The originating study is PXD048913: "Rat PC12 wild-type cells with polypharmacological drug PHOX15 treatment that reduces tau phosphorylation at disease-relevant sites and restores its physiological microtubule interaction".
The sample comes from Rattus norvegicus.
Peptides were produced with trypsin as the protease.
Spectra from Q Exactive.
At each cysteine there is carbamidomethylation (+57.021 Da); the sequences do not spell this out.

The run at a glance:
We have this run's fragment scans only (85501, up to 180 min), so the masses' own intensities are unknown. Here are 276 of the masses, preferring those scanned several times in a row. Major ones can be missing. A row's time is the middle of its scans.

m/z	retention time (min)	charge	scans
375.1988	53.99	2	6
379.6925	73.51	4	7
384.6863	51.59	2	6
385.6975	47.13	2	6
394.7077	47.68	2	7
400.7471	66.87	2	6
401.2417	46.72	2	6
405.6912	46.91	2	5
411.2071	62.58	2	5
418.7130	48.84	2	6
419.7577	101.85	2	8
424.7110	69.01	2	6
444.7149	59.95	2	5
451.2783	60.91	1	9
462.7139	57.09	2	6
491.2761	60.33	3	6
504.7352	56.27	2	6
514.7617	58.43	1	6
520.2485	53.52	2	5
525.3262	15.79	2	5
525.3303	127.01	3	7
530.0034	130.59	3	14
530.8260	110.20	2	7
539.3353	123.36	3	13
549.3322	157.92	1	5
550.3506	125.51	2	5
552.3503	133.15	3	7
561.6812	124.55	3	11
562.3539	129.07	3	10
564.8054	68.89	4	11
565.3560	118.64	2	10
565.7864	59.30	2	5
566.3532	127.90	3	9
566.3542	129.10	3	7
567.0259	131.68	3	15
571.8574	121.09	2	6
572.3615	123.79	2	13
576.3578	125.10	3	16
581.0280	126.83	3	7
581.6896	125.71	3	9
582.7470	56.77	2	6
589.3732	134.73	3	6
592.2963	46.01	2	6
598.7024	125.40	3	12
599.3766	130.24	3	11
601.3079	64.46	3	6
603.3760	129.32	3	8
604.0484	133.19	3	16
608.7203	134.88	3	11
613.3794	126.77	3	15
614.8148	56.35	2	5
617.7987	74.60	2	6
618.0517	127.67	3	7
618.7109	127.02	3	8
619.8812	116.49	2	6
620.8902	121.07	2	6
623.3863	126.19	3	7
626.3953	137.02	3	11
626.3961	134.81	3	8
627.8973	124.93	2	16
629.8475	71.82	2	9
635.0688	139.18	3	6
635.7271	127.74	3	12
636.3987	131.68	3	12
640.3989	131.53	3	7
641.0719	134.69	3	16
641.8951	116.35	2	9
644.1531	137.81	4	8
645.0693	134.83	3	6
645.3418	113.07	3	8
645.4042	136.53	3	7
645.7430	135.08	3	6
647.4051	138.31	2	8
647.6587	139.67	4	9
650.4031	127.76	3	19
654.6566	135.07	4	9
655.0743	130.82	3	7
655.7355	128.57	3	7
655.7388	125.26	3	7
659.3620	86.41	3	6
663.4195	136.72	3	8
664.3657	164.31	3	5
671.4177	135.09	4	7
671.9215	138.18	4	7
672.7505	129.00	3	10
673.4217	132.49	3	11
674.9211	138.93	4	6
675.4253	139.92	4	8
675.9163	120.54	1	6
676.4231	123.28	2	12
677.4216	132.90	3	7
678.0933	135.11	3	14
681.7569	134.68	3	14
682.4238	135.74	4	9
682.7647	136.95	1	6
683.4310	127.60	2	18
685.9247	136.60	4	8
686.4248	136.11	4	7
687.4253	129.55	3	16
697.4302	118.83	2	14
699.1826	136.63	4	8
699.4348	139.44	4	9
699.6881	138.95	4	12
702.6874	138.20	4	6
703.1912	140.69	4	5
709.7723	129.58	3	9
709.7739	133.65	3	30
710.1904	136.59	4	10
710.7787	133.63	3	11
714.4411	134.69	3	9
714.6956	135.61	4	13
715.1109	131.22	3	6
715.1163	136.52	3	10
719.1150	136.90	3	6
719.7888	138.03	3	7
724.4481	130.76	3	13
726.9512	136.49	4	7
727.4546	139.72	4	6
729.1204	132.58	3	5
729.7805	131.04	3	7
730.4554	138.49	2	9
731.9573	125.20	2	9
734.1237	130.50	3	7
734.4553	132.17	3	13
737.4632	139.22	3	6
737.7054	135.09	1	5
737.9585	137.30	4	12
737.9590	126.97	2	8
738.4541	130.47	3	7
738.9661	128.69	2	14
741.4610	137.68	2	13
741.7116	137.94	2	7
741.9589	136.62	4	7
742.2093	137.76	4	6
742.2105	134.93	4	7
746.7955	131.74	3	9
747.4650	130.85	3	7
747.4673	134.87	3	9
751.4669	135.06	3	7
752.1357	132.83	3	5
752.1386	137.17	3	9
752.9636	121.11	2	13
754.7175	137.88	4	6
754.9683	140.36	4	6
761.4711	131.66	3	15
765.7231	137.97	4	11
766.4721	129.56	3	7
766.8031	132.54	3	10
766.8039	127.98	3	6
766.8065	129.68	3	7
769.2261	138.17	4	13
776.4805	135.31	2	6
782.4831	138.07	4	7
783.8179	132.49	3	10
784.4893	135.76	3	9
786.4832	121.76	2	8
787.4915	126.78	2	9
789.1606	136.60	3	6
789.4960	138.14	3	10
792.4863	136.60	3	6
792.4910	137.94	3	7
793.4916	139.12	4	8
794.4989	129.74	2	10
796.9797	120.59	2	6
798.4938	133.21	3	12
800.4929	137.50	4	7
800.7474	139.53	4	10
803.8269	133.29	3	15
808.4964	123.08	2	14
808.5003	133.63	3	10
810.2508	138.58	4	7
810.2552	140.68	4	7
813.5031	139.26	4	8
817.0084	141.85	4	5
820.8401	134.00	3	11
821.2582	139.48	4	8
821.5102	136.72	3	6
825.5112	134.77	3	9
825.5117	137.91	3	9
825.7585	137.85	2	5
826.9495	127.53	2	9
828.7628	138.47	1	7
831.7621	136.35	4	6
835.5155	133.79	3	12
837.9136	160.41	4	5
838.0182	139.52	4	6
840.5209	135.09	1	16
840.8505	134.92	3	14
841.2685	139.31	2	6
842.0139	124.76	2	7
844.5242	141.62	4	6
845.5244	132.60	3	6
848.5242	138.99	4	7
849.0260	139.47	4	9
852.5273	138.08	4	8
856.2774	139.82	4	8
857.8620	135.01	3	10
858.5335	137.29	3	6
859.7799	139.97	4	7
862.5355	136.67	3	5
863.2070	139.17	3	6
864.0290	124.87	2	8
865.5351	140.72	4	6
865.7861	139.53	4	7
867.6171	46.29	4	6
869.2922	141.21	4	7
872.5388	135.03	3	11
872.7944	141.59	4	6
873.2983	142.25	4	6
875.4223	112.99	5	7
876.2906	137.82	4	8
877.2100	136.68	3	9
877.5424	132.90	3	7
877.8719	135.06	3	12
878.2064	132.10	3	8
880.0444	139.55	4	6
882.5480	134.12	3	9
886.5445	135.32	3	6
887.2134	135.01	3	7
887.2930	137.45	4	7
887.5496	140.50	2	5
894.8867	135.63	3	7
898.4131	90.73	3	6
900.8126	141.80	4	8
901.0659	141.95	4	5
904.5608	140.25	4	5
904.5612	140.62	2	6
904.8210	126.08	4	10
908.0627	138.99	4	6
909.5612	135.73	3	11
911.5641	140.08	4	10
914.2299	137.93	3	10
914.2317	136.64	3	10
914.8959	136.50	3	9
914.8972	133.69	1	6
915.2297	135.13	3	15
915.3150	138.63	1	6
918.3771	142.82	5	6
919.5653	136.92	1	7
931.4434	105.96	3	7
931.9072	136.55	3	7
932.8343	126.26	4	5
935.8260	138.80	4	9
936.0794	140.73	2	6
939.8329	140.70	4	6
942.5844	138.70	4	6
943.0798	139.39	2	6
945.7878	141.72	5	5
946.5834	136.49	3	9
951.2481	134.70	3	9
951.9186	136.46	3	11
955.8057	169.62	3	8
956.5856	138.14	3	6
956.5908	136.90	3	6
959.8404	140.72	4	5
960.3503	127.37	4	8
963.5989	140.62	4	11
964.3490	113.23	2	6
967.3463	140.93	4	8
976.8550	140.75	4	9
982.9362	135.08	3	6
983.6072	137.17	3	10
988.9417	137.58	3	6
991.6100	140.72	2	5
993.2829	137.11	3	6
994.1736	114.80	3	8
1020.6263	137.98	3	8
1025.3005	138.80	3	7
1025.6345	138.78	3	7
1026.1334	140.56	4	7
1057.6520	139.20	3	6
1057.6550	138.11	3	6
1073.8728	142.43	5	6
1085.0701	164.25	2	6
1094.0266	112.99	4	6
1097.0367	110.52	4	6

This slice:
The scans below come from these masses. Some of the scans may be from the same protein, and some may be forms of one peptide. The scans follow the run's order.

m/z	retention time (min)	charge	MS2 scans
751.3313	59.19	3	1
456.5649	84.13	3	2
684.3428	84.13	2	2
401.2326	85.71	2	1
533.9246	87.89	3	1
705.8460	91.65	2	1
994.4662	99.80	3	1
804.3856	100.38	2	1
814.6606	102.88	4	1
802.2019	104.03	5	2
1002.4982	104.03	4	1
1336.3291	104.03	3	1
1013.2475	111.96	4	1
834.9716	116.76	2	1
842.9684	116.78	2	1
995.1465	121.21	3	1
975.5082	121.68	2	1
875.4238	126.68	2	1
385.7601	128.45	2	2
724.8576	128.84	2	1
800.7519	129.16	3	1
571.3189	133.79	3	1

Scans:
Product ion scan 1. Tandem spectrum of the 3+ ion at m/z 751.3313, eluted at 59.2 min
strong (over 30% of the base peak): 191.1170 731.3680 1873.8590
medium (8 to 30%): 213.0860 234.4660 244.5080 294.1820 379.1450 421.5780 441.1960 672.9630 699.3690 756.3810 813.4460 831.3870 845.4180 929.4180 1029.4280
Suggested sequence: AFCPDLDSDNSGKNPNTSQGK
ID confidence: 0.60
Peaks accounted for: 191.1170 a2 | 213.0860 internal PD | 379.1450 b3 | 441.1960 internal PDLD | 731.3680 y7 | 831.3870 y16^2+ | 845.4180 y8 | 1873.8590 y18

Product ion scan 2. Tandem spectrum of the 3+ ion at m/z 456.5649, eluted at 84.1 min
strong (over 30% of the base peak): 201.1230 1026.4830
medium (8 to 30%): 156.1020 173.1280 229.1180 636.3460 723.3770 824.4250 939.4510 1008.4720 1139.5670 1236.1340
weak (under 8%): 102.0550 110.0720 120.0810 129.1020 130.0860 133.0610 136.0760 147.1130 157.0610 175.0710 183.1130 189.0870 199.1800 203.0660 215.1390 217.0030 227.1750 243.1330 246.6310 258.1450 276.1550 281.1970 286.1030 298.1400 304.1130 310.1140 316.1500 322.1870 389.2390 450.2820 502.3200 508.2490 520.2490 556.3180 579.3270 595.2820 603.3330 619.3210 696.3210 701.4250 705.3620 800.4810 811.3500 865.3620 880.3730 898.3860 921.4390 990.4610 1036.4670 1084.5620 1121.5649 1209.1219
Suggested sequence: DIISDTSGEFRK
ID confidence: 0.99
Peaks accounted for: 102.0550 immonium E | 120.0810 immonium F | 129.1020 y1-H2O | 130.0860 y1-NH3 | 147.1130 y1 | 175.0710 internal SD-CO | 189.0870 internal TS | 199.1800 internal II-CO | 201.1230 a2 | 203.0660 internal SD | 227.1750 internal II | 229.1180 b2 | 286.1030 internal SDT-H2O | 298.1400 internal ISD-H2O | 304.1130 internal SDT | 316.1500 internal ISD | 450.2820 y3 | 579.3270 y4 | 619.3210 y5-NH3 | 636.3460 y5 | 705.3620 y6-H2O | 723.3770 y6 | 824.4250 y7 | 921.4390 y8-H2O | 939.4510 y8 | 1008.4720 y9-H2O | 1026.4830 y9 | 1121.5649 y10-H2O | 1139.5670 y10

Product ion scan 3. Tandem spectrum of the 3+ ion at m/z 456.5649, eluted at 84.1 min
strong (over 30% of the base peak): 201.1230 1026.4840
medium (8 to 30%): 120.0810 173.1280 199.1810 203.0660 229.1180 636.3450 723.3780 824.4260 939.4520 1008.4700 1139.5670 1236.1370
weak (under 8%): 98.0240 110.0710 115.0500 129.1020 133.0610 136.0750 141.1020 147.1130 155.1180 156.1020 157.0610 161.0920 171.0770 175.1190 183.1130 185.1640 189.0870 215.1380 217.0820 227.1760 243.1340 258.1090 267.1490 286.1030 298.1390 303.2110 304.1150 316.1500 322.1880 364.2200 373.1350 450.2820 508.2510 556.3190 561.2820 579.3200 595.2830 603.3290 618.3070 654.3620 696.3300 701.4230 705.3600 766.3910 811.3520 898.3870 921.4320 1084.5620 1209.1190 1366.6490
Same precursor as scan 2 and at about the same time. The peaks in common include scan 2's y3, y4, y5, y6, y7, y8, y9 and y10.
Suggested sequence: DIISDTSGEFRK
ID confidence: 0.99
Peaks accounted for: 120.0810 immonium F | 129.1020 y1-H2O | 147.1130 y1 | 161.0920 internal TS-CO | 171.0770 internal TS-H2O | 189.0870 internal TS | 199.1810 internal II-CO | 201.1230 a2 | 203.0660 internal SD | 217.0820 internal DT | 227.1760 internal II | 229.1180 b2 | 286.1030 internal SDT-H2O | 298.1390 internal ISD-H2O | 303.2110 y2 | 304.1150 internal SDT | 316.1500 internal ISD | 450.2820 y3 | 561.2820 y10-H2O^2+ | 579.3200 y4 | 636.3450 y5 | 705.3600 y6-H2O | 723.3780 y6 | 824.4260 y7 | 939.4520 y8 | 1008.4700 y9-H2O | 1026.4840 y9 | 1139.5670 y10

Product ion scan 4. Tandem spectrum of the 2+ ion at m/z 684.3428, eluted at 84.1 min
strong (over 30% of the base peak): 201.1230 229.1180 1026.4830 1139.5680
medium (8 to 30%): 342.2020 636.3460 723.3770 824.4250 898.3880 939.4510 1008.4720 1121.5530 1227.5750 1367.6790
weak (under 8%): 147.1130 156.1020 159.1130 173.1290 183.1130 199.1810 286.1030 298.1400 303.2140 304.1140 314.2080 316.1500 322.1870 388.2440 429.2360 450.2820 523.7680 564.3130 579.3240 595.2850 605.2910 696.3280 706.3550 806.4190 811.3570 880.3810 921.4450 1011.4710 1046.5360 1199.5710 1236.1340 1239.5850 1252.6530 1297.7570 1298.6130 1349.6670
The same neutral mass as scan 2, in a different charge state and at about the same time. Shared peaks include that scan's y3, y4, y5, y6, y7, y8, y9 and y10.
Suggested sequence: DIISDTSGEFRK
ID confidence: 0.99
Peaks accounted for: 147.1130 y1 | 201.1230 a2 | 229.1180 b2 | 286.1030 internal SDT-H2O | 298.1400 internal ISD-H2O | 303.2140 y2 | 304.1140 internal SDT | 314.2080 a3 | 316.1500 internal ISD | 342.2020 b3 | 429.2360 b4 | 450.2820 y3 | 579.3240 y4 | 636.3460 y5 | 706.3550 y6-NH3 | 723.3770 y6 | 806.4190 y7-H2O | 824.4250 y7 | 921.4450 y8-H2O | 939.4510 y8 | 1008.4720 y9-H2O | 1026.4830 y9 | 1121.5530 y10-H2O | 1139.5680 y10 | 1252.6530 y11 | 1367.6790 precursor

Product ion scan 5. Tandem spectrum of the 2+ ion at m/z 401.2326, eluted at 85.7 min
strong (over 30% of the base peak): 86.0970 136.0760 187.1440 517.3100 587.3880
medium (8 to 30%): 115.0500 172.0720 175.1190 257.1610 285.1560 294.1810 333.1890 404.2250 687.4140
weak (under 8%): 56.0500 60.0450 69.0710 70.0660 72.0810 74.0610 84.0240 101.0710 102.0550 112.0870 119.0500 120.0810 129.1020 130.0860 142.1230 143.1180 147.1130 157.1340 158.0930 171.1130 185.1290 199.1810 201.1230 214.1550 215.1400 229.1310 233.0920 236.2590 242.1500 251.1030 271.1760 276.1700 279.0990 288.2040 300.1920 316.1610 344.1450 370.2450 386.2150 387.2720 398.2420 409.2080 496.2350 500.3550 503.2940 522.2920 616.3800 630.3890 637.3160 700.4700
Suggested sequence: GLNLQTR
ID confidence: 0.90
Peaks accounted for: 74.0610 immonium T | 86.0970 immonium L/I | 101.0710 immonium Q | 112.0870 immonium R-NH3 | 143.1180 a2 | 158.0930 y1-NH3 | 171.1130 b2 | 175.1190 y1 | 214.1550 internal LQ-CO | 242.1500 internal LQ | 257.1610 a3 | 276.1700 y2 | 285.1560 b3 | 370.2450 a4 | 386.2150 y3-H2O | 398.2420 b4 | 404.2250 y3 | 517.3100 y4

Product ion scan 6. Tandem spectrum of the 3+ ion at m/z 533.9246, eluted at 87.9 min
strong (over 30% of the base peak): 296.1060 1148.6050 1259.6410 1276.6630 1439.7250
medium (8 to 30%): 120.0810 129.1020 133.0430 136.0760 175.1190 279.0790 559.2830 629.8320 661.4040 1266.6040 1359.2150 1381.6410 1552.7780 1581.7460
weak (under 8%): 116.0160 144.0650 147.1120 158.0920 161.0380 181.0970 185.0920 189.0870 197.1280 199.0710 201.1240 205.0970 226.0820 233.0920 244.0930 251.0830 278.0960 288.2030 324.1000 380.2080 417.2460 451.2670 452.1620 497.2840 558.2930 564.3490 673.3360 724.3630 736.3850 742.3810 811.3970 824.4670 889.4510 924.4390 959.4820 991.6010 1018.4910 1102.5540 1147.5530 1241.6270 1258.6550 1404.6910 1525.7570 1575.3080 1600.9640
Suggested sequence: CYQLEFGRELER
ID confidence: 0.99
Peaks accounted for: 120.0810 immonium F | 133.0430 a1 | 136.0760 immonium Y | 158.0920 y1-NH3 | 175.1190 y1 | 205.0970 internal FG | 296.1060 a2 | 324.1000 b2 | 380.2080 y6^2+ | 417.2460 y3 | 452.1620 b3 | 629.8320 y10-H2O^2+ | 742.3810 y6-NH3 | 889.4510 y7-NH3 | 1018.4910 y8-NH3 | 1148.6050 y9 | 1258.6550 y10-H2O | 1259.6410 y10-NH3 | 1276.6630 y10 | 1439.7250 y11
Apparently also in the isolation window: ENYPLYIR/2 at m/z 534.28, with 244.0930 b2 | 288.2030 y2 | 451.2670 y3 | 564.3490 y4 | 661.4040 y5 | 824.4670 y6

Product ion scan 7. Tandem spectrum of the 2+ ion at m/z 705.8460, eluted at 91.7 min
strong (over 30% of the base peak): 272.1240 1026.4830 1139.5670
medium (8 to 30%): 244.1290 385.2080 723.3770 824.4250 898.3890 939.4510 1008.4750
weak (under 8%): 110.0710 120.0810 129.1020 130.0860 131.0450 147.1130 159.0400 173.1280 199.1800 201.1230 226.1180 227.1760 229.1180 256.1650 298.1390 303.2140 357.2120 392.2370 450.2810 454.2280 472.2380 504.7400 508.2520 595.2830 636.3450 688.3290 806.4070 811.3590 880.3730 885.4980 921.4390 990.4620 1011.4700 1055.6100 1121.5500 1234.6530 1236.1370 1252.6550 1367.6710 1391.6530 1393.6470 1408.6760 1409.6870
Against scan 2, the neutral mass is about 43.00 Da heavier. The peaks in common include scan 2's y1, y3, y5, y6, y7, y8, y9 and y10. Moved by the same mass: that scan's b2 to 272.1240.
Suggested sequence: [Carbamyl]-DIISDTSGEFRK
ID confidence: 0.85
Peaks accounted for: 120.0810 immonium F | 129.1020 y1-H2O | 130.0860 y1-NH3 | 131.0450 a1 | 147.1130 y1 | 159.0400 b1 | 173.1280 internal IS-CO | 199.1800 internal II-CO | 201.1230 internal IS | 227.1760 internal II | 244.1290 a2 | 272.1240 b2 | 303.2140 y2 | 357.2120 a3 | 385.2080 b3 | 450.2810 y3 | 454.2280 b4-H2O | 472.2380 b4 | 504.7400 y9-H2O^2+ | 636.3450 y5 | 723.3770 y6 | 806.4070 y7-H2O | 824.4250 y7 | 921.4390 y8-H2O | 939.4510 y8 | 1008.4750 y9-H2O | 1026.4830 y9 | 1121.5500 y10-H2O | 1139.5670 y10 | 1252.6550 y11

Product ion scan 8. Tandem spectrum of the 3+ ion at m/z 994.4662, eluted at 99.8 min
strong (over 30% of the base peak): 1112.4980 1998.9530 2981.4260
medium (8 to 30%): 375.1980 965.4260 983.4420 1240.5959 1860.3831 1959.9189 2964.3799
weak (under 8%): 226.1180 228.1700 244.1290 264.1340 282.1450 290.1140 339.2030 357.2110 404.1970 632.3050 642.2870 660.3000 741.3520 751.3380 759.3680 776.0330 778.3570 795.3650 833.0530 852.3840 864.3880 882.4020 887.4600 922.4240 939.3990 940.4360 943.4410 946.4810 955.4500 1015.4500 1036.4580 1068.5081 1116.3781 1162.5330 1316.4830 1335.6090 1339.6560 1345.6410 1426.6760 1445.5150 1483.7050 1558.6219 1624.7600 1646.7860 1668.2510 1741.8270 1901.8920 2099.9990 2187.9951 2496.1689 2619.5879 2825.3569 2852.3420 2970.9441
Suggested sequence: [Carbamyl]-LSLEGDHSTPPSAYGSVKPYTNFDAER
ID confidence: 0.85
Peaks accounted for: 226.1180 b2-H2O | 228.1700 internal VK | 244.1290 b2 | 264.1340 internal PPS-H2O | 282.1450 internal PPS | 339.2030 b3-H2O | 357.2110 b3 | 375.1980 y3 | 751.3380 y6 | 778.3570 b15^2+ | 795.3650 b7 | 852.3840 y7 | 864.3880 b8-H2O | 882.4020 b8 | 955.4500 a9 | 965.4260 b9-H2O | 983.4420 b9 | 1015.4500 y8 | 1112.4980 y9 | 1162.5330 y21^2+ | 1240.5959 y10 | 1335.6090 b13 | 1339.6560 y11 | 1426.6760 y12 | 1483.7050 y13 | 1646.7860 y14 | 1741.8270 b17 | 1901.8920 y17 | 1998.9530 y18 | 2099.9990 y19 | 2496.1689 y23 | 2825.3569 y26

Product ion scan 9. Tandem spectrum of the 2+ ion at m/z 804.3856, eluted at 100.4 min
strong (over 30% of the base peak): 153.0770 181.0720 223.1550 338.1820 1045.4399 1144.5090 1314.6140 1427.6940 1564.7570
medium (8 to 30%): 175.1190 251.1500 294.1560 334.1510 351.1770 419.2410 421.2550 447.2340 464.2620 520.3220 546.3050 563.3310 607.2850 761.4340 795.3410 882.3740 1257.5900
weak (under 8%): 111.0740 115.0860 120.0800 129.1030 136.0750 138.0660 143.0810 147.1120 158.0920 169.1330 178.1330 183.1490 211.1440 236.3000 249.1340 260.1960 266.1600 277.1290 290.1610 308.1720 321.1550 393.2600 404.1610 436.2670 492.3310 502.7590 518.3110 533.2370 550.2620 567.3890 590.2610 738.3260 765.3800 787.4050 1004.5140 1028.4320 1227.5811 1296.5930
Suggested sequence: [Carbamyl]-HIGLVYSGMGPDYR
ID confidence: 0.90
Peaks accounted for: 136.0750 immonium Y | 153.0770 a1 | 158.0920 y1-NH3 | 175.1190 y1 | 181.0720 b1 | 266.1600 a2 | 294.1560 b2 | 321.1550 y2-NH3 | 338.1820 y2 | 351.1770 b3 | 436.2670 a4 | 464.2620 b4 | 533.2370 y4-NH3 | 550.2620 y4 | 563.3310 b5 | 590.2610 y5-NH3 | 607.2850 y5 | 738.3260 y6 | 795.3410 y7 | 882.3740 y8 | 1045.4399 y9 | 1144.5090 y10 | 1257.5900 y11 | 1296.5930 y12-H2O | 1314.6140 y12 | 1427.6940 y13

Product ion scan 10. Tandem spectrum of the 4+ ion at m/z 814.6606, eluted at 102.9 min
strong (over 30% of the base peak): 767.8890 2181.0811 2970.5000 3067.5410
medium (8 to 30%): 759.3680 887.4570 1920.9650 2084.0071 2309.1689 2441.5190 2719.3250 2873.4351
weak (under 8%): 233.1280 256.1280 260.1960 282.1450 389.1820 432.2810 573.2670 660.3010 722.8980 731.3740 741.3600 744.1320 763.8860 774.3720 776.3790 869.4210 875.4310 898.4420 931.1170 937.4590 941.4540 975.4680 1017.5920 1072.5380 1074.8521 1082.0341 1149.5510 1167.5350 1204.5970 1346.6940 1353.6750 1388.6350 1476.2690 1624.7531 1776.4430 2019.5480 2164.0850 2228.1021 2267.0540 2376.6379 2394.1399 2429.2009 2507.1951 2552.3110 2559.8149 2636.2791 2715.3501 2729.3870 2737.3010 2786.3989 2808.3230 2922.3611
Suggested sequence: STPPSAYGSVKPYTNFDAERDALNIETAIK
ID confidence: 0.90
Peaks accounted for: 256.1280 internal PSA | 260.1960 y2 | 282.1450 internal PPS | 432.2810 y4 | 573.2670 internal PPSAYG | 1082.0341 y19-H2O^2+ | 1920.9650 y17 | 2084.0071 y18 | 2164.0850 y19-NH3 | 2181.0811 y19 | 2267.0540 b21-NH3 | 2309.1689 y20 | 2552.3110 y23 | 2715.3501 y24 | 2786.3989 y25 | 2873.4351 y26 | 2970.5000 y27 | 3067.5410 y28

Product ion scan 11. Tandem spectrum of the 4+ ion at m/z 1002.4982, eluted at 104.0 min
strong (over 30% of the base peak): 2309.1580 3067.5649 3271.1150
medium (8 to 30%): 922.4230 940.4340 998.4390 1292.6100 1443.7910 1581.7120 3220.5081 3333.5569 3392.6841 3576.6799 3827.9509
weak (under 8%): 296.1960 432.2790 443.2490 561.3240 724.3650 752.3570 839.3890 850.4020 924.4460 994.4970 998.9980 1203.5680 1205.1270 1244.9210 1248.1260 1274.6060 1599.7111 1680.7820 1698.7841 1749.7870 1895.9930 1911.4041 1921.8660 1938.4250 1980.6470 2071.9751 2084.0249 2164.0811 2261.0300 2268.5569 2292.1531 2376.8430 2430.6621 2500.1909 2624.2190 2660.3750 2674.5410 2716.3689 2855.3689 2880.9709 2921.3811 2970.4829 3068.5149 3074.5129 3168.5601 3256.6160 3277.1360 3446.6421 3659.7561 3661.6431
Compared with scan 10, the neutral mass is about 751.35 Da heavier. Shared peaks include that scan's y4, y18, y20 and y27.
Suggested sequence: LSLEGDHSTPPSAYGSVKPYTNFDAERDALNIETAIK
ID confidence: 0.85
Alternative assignments: LSLEGDHSTPPSAYGSVPKYTNFDAERDALNIETAIK, 0.05
Peaks accounted for (top candidate): 296.1960 b3-H2O | 432.2790 y4 | 443.2490 b4 | 561.3240 y5 | 724.3650 a7 | 752.3570 b7 | 839.3890 b8 | 922.4230 b9-H2O | 940.4340 b9 | 1203.5680 b12-H2O | 1248.1260 y22^2+ | 1274.6060 b13-H2O | 1292.6100 b13 | 1443.7910 y13 | 1581.7120 b16-H2O | 1599.7111 b16 | 1680.7820 b17-H2O | 1698.7841 b17 | 1938.4250 y36-H2O^2+ | 2084.0249 y18 | 2292.1531 y20-NH3 | 2309.1580 y20 | 2970.4829 y27 | 3168.5601 y29 | 3333.5569 b31 | 3392.6841 y31 | 3446.6421 b32

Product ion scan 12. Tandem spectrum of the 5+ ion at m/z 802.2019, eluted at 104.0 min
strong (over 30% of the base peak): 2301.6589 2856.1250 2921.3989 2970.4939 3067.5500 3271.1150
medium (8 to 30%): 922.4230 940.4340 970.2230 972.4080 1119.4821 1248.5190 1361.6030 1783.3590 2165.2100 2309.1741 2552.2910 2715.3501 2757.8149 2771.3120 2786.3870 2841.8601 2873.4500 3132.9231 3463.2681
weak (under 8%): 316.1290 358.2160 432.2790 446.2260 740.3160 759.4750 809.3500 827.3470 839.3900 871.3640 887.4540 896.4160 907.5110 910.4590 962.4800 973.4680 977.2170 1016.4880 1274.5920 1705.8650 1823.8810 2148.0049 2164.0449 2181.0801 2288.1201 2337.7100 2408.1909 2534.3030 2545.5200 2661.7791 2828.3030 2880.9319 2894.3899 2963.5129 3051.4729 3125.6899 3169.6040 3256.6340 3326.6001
Same neutral mass as scan 11, in a different charge state and at about the same time. Recurring here: that scan's b8, b9, y4, y20 and y27.
Suggested sequence: LSLEGDHSTPPSAYGSVKPYTNFDAERDALNIETAIK
ID confidence: 0.90
Peaks accounted for: 432.2790 y4 | 839.3900 b8 | 910.4590 y16^2+ | 922.4230 b9-H2O | 940.4340 b9 | 962.4800 b19^2+ | 1274.5920 b13-H2O | 1705.8650 y15 | 2164.0449 y19-NH3 | 2181.0801 y19 | 2309.1741 y20 | 2534.3030 y23-H2O | 2552.2910 y23 | 2715.3501 y24 | 2786.3870 y25 | 2873.4500 y26 | 2970.4939 y27 | 3067.5500 y28

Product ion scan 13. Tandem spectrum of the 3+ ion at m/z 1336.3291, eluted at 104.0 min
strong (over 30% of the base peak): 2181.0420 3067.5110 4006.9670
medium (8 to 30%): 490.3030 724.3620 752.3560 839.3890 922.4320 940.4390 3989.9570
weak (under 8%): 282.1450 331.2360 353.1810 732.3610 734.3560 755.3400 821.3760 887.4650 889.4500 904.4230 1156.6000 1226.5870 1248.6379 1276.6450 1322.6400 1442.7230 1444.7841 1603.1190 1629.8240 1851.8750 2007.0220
The same neutral mass as scan 11, at another charge and at about the same time. The peaks in common include scan 11's b7, b8 and b9.
Suggested sequence: LSLEGDHSTPPSAYGSVKPYTNFDAERDALNIETAIK
ID confidence: 0.60
Peaks accounted for: 282.1450 internal PPS | 331.2360 y3 | 353.1810 internal PPSA | 724.3620 a7 | 734.3560 b7-H2O | 752.3560 b7 | 821.3760 b8-H2O | 839.3890 b8 | 922.4320 b9-H2O | 940.4390 b9 | 1276.6450 y23^2+ | 2181.0420 y19 | 3067.5110 y28 | 4006.9670 precursor

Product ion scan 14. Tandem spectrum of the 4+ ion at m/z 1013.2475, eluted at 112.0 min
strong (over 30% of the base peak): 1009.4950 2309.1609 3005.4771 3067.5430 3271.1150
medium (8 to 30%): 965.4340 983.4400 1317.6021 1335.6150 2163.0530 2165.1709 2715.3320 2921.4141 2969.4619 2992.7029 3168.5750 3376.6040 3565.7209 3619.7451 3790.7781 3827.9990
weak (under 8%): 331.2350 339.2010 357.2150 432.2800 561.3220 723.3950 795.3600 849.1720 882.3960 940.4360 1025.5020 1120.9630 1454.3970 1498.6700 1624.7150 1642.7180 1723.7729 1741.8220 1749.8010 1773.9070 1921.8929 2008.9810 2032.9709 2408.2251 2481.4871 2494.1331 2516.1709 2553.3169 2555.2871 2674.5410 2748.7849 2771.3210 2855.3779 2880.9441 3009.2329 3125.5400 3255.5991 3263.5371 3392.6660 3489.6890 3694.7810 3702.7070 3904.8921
Suggested sequence: [Carbamyl]-LSLEGDHSTPPSAYGSVKPYTNFDAERDALNIETAIK
ID confidence: 0.35
Peaks accounted for: 331.2350 y3 | 339.2010 b3-H2O | 357.2150 b3 | 432.2800 y4 | 561.3220 y5 | 795.3600 b7 | 882.3960 b8 | 965.4340 b9-H2O | 983.4400 b9 | 1317.6021 b13-H2O | 1335.6150 b13 | 1498.6700 b14 | 1624.7150 b16-H2O | 1642.7180 b16 | 1723.7729 b17-H2O | 1741.8220 b17 | 2163.0530 y19-H2O | 2309.1609 y20 | 2408.2251 y21 | 2715.3320 y24 | 2855.3779 y26-H2O | 3067.5430 y28 | 3168.5750 y29 | 3255.5991 y30 | 3376.6040 b31 | 3392.6660 y31 | 3489.6890 b32 | 3702.7070 b34-NH3 | 3790.7781 b35

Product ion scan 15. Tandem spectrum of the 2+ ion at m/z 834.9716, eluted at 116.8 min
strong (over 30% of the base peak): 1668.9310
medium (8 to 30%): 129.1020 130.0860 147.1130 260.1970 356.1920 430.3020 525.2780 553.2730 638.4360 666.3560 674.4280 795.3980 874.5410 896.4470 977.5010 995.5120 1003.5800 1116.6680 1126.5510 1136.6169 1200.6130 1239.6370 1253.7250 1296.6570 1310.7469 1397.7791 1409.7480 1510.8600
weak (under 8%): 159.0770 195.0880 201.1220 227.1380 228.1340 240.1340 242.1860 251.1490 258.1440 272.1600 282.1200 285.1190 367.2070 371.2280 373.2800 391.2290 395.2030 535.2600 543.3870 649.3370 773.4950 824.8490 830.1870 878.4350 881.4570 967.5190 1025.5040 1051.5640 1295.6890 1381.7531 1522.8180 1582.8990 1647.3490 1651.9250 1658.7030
Suggested sequence: SALSGHLETVMLGLLK
ID confidence: 0.99
Peaks accounted for: 129.1020 y1-H2O | 130.0860 y1-NH3 | 147.1130 y1 | 159.0770 b2 | 195.0880 internal GH | 201.1220 internal LS | 240.1340 internal LSG-H2O | 242.1860 y2-H2O | 251.1490 internal HL | 258.1440 internal LSG | 260.1970 y2 | 272.1600 b3 | 282.1200 internal SGH | 373.2800 y3 | 395.2030 internal LSGH | 430.3020 y4 | 525.2780 a6 | 535.2600 b6-H2O | 543.3870 y5 | 553.2730 b6 | 666.3560 b7 | 674.4280 y6 | 773.4950 y7 | 795.3980 b8 | 874.5410 y8 | 878.4350 b9-H2O | 896.4470 b9 | 967.5190 a10 | 977.5010 b10-H2O | 995.5120 b10 | 1003.5800 y9 | 1116.6680 y10 | 1126.5510 b11 | 1239.6370 b12 | 1253.7250 y11 | 1296.6570 b13 | 1310.7469 y12 | 1381.7531 a14 | 1397.7791 y13 | 1409.7480 b14 | 1510.8600 y14 | 1522.8180 b15 | 1668.9310 precursor

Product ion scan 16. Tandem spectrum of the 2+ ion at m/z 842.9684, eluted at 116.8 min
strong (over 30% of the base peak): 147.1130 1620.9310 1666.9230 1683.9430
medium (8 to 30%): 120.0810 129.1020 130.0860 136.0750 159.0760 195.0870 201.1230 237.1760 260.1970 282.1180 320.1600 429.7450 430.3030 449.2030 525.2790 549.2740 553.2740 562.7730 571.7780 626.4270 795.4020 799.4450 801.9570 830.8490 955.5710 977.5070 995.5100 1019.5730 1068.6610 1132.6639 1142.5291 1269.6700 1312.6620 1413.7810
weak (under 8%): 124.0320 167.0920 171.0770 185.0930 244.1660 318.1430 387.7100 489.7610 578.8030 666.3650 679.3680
Against scan 15, this peptide measures about 15.99 Da heavier. Shared peaks include scan 15's b2, b6, b7, b8, b10, y1, y2 and y4. Shifted by that mass: scan 15's b13 to 1312.6620, y9 to 1019.5730, y10 to 1132.6639, y13 to 1413.7810.
Suggested sequence: SALSGHLETVM[Oxidation]LGLLK
ID confidence: 0.99
Peaks accounted for: 129.1020 y1-H2O | 130.0860 y1-NH3 | 147.1130 y1 | 159.0760 b2 | 244.1660 a3 | 260.1970 y2 | 282.1180 internal SGH | 430.3030 y4 | 525.2790 a6 | 553.2740 b6 | 562.7730 b11-H2O^2+ | 571.7780 b11^2+ | 626.4270 y6-CH4SO | 666.3650 b7 | 795.4020 b8 | 799.4450 y15^2+ | 977.5070 b10-H2O | 995.5100 b10 | 1019.5730 y9 | 1068.6610 y10-CH4SO | 1132.6639 y10 | 1312.6620 b13 | 1413.7810 y13

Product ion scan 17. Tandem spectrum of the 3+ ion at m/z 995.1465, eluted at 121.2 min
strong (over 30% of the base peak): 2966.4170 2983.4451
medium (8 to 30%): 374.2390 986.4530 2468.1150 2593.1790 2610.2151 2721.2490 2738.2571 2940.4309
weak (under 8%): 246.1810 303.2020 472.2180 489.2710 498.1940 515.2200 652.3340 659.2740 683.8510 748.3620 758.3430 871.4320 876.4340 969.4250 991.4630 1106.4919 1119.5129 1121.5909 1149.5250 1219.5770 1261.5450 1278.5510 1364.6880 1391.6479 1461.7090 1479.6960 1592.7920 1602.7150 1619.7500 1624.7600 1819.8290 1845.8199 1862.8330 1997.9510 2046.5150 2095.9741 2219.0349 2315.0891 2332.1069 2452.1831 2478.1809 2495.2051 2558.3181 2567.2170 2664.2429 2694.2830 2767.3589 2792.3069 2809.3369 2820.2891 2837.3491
Suggested sequence: [Carbamyl]-RAEDGSVIDYELIDQDARELYDAGVK
ID confidence: 0.85
Peaks accounted for: 246.1810 y2 | 303.2020 y3 | 374.2390 y4 | 472.2180 internal DARE | 489.2710 y5 | 498.1940 b4-NH3 | 515.2200 b4 | 652.3340 y6 | 659.2740 b6 | 758.3430 b7 | 871.4320 b8 | 876.4340 y8-H2O | 969.4250 b9-NH3 | 986.4530 b9 | 1121.5909 y10 | 1149.5250 b10 | 1219.5770 y11-NH3 | 1261.5450 b11-NH3 | 1278.5510 b11 | 1364.6880 y12 | 1391.6479 b12 | 1461.7090 y13-H2O | 1479.6960 y13 | 1592.7920 y14 | 1602.7150 b14-NH3 | 1619.7500 b14 | 1845.8199 b16-NH3 | 1862.8330 b16 | 1997.9510 y17 | 2095.9741 y18-NH3 | 2219.0349 b19 | 2315.0891 b20-NH3 | 2332.1069 b20 | 2452.1831 y22-NH3 | 2478.1809 b21-NH3 | 2495.2051 b21 | 2567.2170 y23-NH3 | 2593.1790 b22-NH3 | 2610.2151 b22 | 2664.2429 b23-NH3 | 2721.2490 b24-NH3 | 2738.2571 b24 | 2809.3369 a25 | 2820.2891 b25-NH3 | 2837.3491 b25 | 2983.4451 precursor

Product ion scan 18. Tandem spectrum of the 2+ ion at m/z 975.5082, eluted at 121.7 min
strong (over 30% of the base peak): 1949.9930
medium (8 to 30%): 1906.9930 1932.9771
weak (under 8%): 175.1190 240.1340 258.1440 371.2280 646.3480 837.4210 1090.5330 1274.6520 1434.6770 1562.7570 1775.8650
Suggested sequence: [Carbamyl]-TILQCALNRPAFFAER
ID confidence: 0.40
Peaks accounted for: 175.1190 y1 | 240.1340 b2-H2O | 258.1440 b2 | 371.2280 b3 | 646.3480 y11^2+ | 837.4210 y7 | 1090.5330 y9-NH3 | 1274.6520 y11-NH3 | 1434.6770 y12-NH3 | 1562.7570 y13-NH3 | 1775.8650 b15 | 1949.9930 precursor

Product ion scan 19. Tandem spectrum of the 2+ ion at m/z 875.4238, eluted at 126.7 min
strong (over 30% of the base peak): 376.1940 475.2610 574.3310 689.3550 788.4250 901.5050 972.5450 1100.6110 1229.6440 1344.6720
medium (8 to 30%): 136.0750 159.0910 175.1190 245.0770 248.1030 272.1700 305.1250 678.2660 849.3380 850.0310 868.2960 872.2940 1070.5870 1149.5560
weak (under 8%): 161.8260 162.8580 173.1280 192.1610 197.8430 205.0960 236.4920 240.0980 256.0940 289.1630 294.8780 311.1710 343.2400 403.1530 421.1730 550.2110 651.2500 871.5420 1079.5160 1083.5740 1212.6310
Suggested sequence: [Carbamyl]-GFGTDEQAIVDVVSNR
ID confidence: 0.85
Peaks accounted for: 175.1190 y1 | 205.0960 internal FG | 245.0770 internal DE | 248.1030 b2 | 289.1630 y2 | 305.1250 b3 | 376.1940 y3 | 421.1730 internal FGTD | 475.2610 y4 | 574.3310 y5 | 689.3550 y6 | 788.4250 y7 | 849.3380 b8 | 901.5050 y8 | 972.5450 y9 | 1083.5740 y10-NH3 | 1100.6110 y10 | 1212.6310 y11-NH3 | 1229.6440 y11 | 1344.6720 y12

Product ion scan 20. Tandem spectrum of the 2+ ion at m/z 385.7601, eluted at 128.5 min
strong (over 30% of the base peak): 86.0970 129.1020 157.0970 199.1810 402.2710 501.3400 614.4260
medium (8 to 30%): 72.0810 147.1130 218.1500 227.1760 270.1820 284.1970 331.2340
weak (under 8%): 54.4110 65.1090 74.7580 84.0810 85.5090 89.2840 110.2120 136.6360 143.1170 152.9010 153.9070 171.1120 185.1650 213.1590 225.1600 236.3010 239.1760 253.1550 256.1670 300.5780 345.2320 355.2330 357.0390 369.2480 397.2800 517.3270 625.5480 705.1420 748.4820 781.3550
Suggested sequence: [Carbamyl]-LLVALAK
ID confidence: 0.85
Peaks accounted for: 72.0810 immonium V | 84.0810 immonium K-NH3 | 86.0970 immonium L/I | 129.1020 a1 | 143.1170 internal VA-CO | 147.1130 y1 | 157.0970 b1 | 171.1120 internal VA | 185.1650 internal LV-CO | 213.1590 internal LV | 218.1500 y2 | 256.1670 internal ALA | 270.1820 b2 | 284.1970 internal LVA | 331.2340 y3 | 355.2330 internal VALA | 369.2480 b3 | 397.2800 internal LVAL | 402.2710 y4 | 501.3400 y5 | 614.4260 y6

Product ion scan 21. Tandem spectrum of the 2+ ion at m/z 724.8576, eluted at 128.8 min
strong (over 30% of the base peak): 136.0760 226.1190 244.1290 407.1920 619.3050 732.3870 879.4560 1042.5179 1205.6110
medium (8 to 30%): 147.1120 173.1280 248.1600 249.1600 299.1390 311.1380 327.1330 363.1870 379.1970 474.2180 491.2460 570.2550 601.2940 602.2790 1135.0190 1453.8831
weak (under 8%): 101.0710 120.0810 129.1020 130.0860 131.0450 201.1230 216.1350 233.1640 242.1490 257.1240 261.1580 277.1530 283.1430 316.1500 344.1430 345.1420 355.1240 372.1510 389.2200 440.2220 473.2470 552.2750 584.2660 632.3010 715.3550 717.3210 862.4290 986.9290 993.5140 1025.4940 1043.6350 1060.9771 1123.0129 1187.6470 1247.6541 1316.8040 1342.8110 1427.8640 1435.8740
Suggested sequence: [Carbamyl]-SLYYFIQQDTK
ID confidence: 0.90
Peaks accounted for: 101.0710 immonium Q | 120.0810 immonium F | 129.1020 y1-H2O | 130.0860 y1-NH3 | 131.0450 b1 | 136.0760 immonium Y | 147.1120 y1 | 216.1350 a2 | 226.1190 b2-H2O | 233.1640 internal FI-CO | 242.1490 internal IQ | 244.1290 b2 | 248.1600 y2 | 249.1600 internal LY-CO | 257.1240 internal QQ | 261.1580 internal FI | 277.1530 internal LY | 283.1430 internal YF-CO | 299.1390 internal YY-CO | 311.1380 internal YF | 327.1330 internal YY | 345.1420 internal QDT | 363.1870 y3 | 372.1510 internal QQD | 379.1970 a3 | 389.2200 internal FIQ | 407.1920 b3 | 474.2180 y4-NH3 | 491.2460 y4 | 570.2550 b4 | 601.2940 y5-H2O | 602.2790 y5-NH3 | 619.3050 y5 | 715.3550 y6-NH3 | 717.3210 b5 | 732.3870 y6 | 862.4290 y7-NH3 | 879.4560 y7 | 1025.4940 y8-NH3 | 1042.5179 y8

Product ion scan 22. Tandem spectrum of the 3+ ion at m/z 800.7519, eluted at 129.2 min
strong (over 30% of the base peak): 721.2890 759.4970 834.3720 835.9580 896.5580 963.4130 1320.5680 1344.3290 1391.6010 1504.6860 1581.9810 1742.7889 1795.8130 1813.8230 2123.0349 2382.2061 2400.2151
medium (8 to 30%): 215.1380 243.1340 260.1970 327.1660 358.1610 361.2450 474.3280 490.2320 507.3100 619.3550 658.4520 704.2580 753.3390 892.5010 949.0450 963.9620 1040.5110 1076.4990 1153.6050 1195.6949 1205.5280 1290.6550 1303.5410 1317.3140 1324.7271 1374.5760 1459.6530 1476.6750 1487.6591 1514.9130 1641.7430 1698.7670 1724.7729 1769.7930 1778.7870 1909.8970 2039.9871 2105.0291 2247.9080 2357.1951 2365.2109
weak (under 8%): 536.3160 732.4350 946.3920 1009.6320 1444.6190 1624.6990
Suggested sequence: [Carbamyl]-RYNEDLELEDAIHTAILTLK
ID confidence: 0.70
Peaks accounted for: 215.1380 internal LT | 243.1340 internal LE | 260.1970 y2 | 358.1610 internal EDL | 361.2450 y3 | 474.3280 y4 | 658.4520 y6 | 704.2580 b5-NH3 | 721.2890 b5 | 759.4970 y7 | 834.3720 b6 | 896.5580 y8 | 946.3920 b7-NH3 | 963.4130 b7 | 963.9620 b16^2+ | 1009.6320 y9 | 1076.4990 b8 | 1195.6949 y11 | 1205.5280 b9 | 1303.5410 b10-NH3 | 1320.5680 b10 | 1324.7271 y12 | 1374.5760 b11-NH3 | 1391.6010 b11 | 1487.6591 b12-NH3 | 1504.6860 b12 | 1624.6990 b13-NH3 | 1641.7430 b13 | 1724.7729 b14-H2O | 1742.7889 b14 | 1795.8130 b15-H2O | 1813.8230 b15 | 1909.8970 b16-NH3 | 2039.9871 b17 | 2123.0349 b18-H2O

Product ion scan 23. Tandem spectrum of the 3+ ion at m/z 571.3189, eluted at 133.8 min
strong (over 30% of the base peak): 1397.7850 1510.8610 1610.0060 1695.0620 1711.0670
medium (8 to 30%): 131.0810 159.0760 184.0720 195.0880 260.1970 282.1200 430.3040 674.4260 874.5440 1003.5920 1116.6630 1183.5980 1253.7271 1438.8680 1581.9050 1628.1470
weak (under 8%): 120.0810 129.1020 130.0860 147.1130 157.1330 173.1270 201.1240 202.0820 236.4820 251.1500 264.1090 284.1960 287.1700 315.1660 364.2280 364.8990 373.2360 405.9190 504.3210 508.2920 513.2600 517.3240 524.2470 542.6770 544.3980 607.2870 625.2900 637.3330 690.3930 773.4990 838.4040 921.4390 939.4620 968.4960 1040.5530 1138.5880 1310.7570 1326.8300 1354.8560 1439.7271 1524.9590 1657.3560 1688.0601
Compared with scan 15, the neutral mass is about 43.01 Da heavier. The peaks in common include scan 15's y7, y8, y9, y10, y11, y12, y13 and y14. Shifted by that mass: that scan's b2 to 202.0820, b3 to 315.1660, b8 to 838.4040, b9 to 939.4620.
Suggested sequence: [Carbamyl]-SALSGHLETVMLGLLK
ID confidence: 0.85
Peaks accounted for: 129.1020 y1-H2O | 130.0860 y1-NH3 | 147.1130 y1 | 173.1270 internal LS-CO | 184.0720 b2-H2O | 195.0880 internal GH | 201.1240 internal LS | 202.0820 b2 | 251.1500 internal HL | 260.1970 y2 | 264.1090 internal SGH-H2O | 282.1200 internal SGH | 284.1960 internal LGL | 287.1700 a3 | 315.1660 b3 | 430.3040 y4 | 674.4260 y6 | 690.3930 y13-H2O^2+ | 773.4990 y7 | 838.4040 b8 | 874.5440 y8 | 921.4390 b9-H2O | 939.4620 b9 | 1003.5920 y9 | 1116.6630 y10 | 1253.7271 y11 | 1310.7570 y12 | 1397.7850 y13 | 1510.8610 y14 | 1581.9050 y15

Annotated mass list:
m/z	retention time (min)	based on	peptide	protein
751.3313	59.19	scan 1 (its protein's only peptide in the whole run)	AFCPDLDSDNSGKNPNTSQGK (uncertain)	Slc39a6, if the peptide is right (rests on one peptide)
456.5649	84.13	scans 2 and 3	DIISDTSGEFRK	Anxa2
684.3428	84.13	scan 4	DIISDTSGEFRK	Anxa2
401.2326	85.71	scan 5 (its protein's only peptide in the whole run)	GLNLQTR	Rbmy1j (rests on one peptide)
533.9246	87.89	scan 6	CYQLEFGRELER	Anxa7
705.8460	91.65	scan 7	[Carbamyl]-DIISDTSGEFRK	Anxa2
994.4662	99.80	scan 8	[Carbamyl]-LSLEGDHSTPPSAYGSVKPYTNFDAER	Anxa2
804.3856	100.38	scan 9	[Carbamyl]-HIGLVYSGMGPDYR	Psma2
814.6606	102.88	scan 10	STPPSAYGSVKPYTNFDAERDALNIETAIK	Anxa2
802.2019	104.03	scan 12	LSLEGDHSTPPSAYGSVKPYTNFDAERDALNIETAIK	Anxa2
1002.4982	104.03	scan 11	LSLEGDHSTPPSAYGSVKPYTNFDAERDALNIETAIK	Anxa2
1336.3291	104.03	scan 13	LSLEGDHSTPPSAYGSVKPYTNFDAERDALNIETAIK (uncertain)	Anxa2, if the peptide is right
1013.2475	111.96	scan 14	[Carbamyl]-LSLEGDHSTPPSAYGSVKPYTNFDAERDALNIETAIK (only a guess)	Anxa2, if the peptide is right
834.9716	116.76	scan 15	SALSGHLETVMLGLLK	Anxa2
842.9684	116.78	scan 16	SALSGHLETVM[Oxidation]LGLLK	Anxa2
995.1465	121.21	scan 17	[Carbamyl]-RAEDGSVIDYELIDQDARELYDAGVK	Anxa2
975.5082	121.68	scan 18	[Carbamyl]-TILQCALNRPAFFAER (only a guess)	Anxa7, if the peptide is right
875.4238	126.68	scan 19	[Carbamyl]-GFGTDEQAIVDVVSNR	Anxa7
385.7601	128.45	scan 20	[Carbamyl]-LLVALAK	Anxa2
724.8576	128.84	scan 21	[Carbamyl]-SLYYFIQQDTK	Anxa2
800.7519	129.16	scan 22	[Carbamyl]-RYNEDLELEDAIHTAILTLK (uncertain)	Psma2, if the peptide is right
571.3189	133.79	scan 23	[Carbamyl]-SALSGHLETVMLGLLK	Anxa2

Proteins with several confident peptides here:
- Scans 2, 3, 4, 7, 8, 10, 11, 12, 15, 16, 17, 20, 21 and 23: 8 peptides of Annexin A2 (Anxa2, Q07936). These scans cover residues 11-47, 89-104, 158-176, 179-204 and 314-324 of its 339 residues. Scans 13 and 14 may belong here too.
- Scans 6 and 19: 2 peptides of Annexin (Anxa7, F7F6D1). These scans cover residues 209-224 and 307-318 of its 497 residues. Scan 18 may belong here too.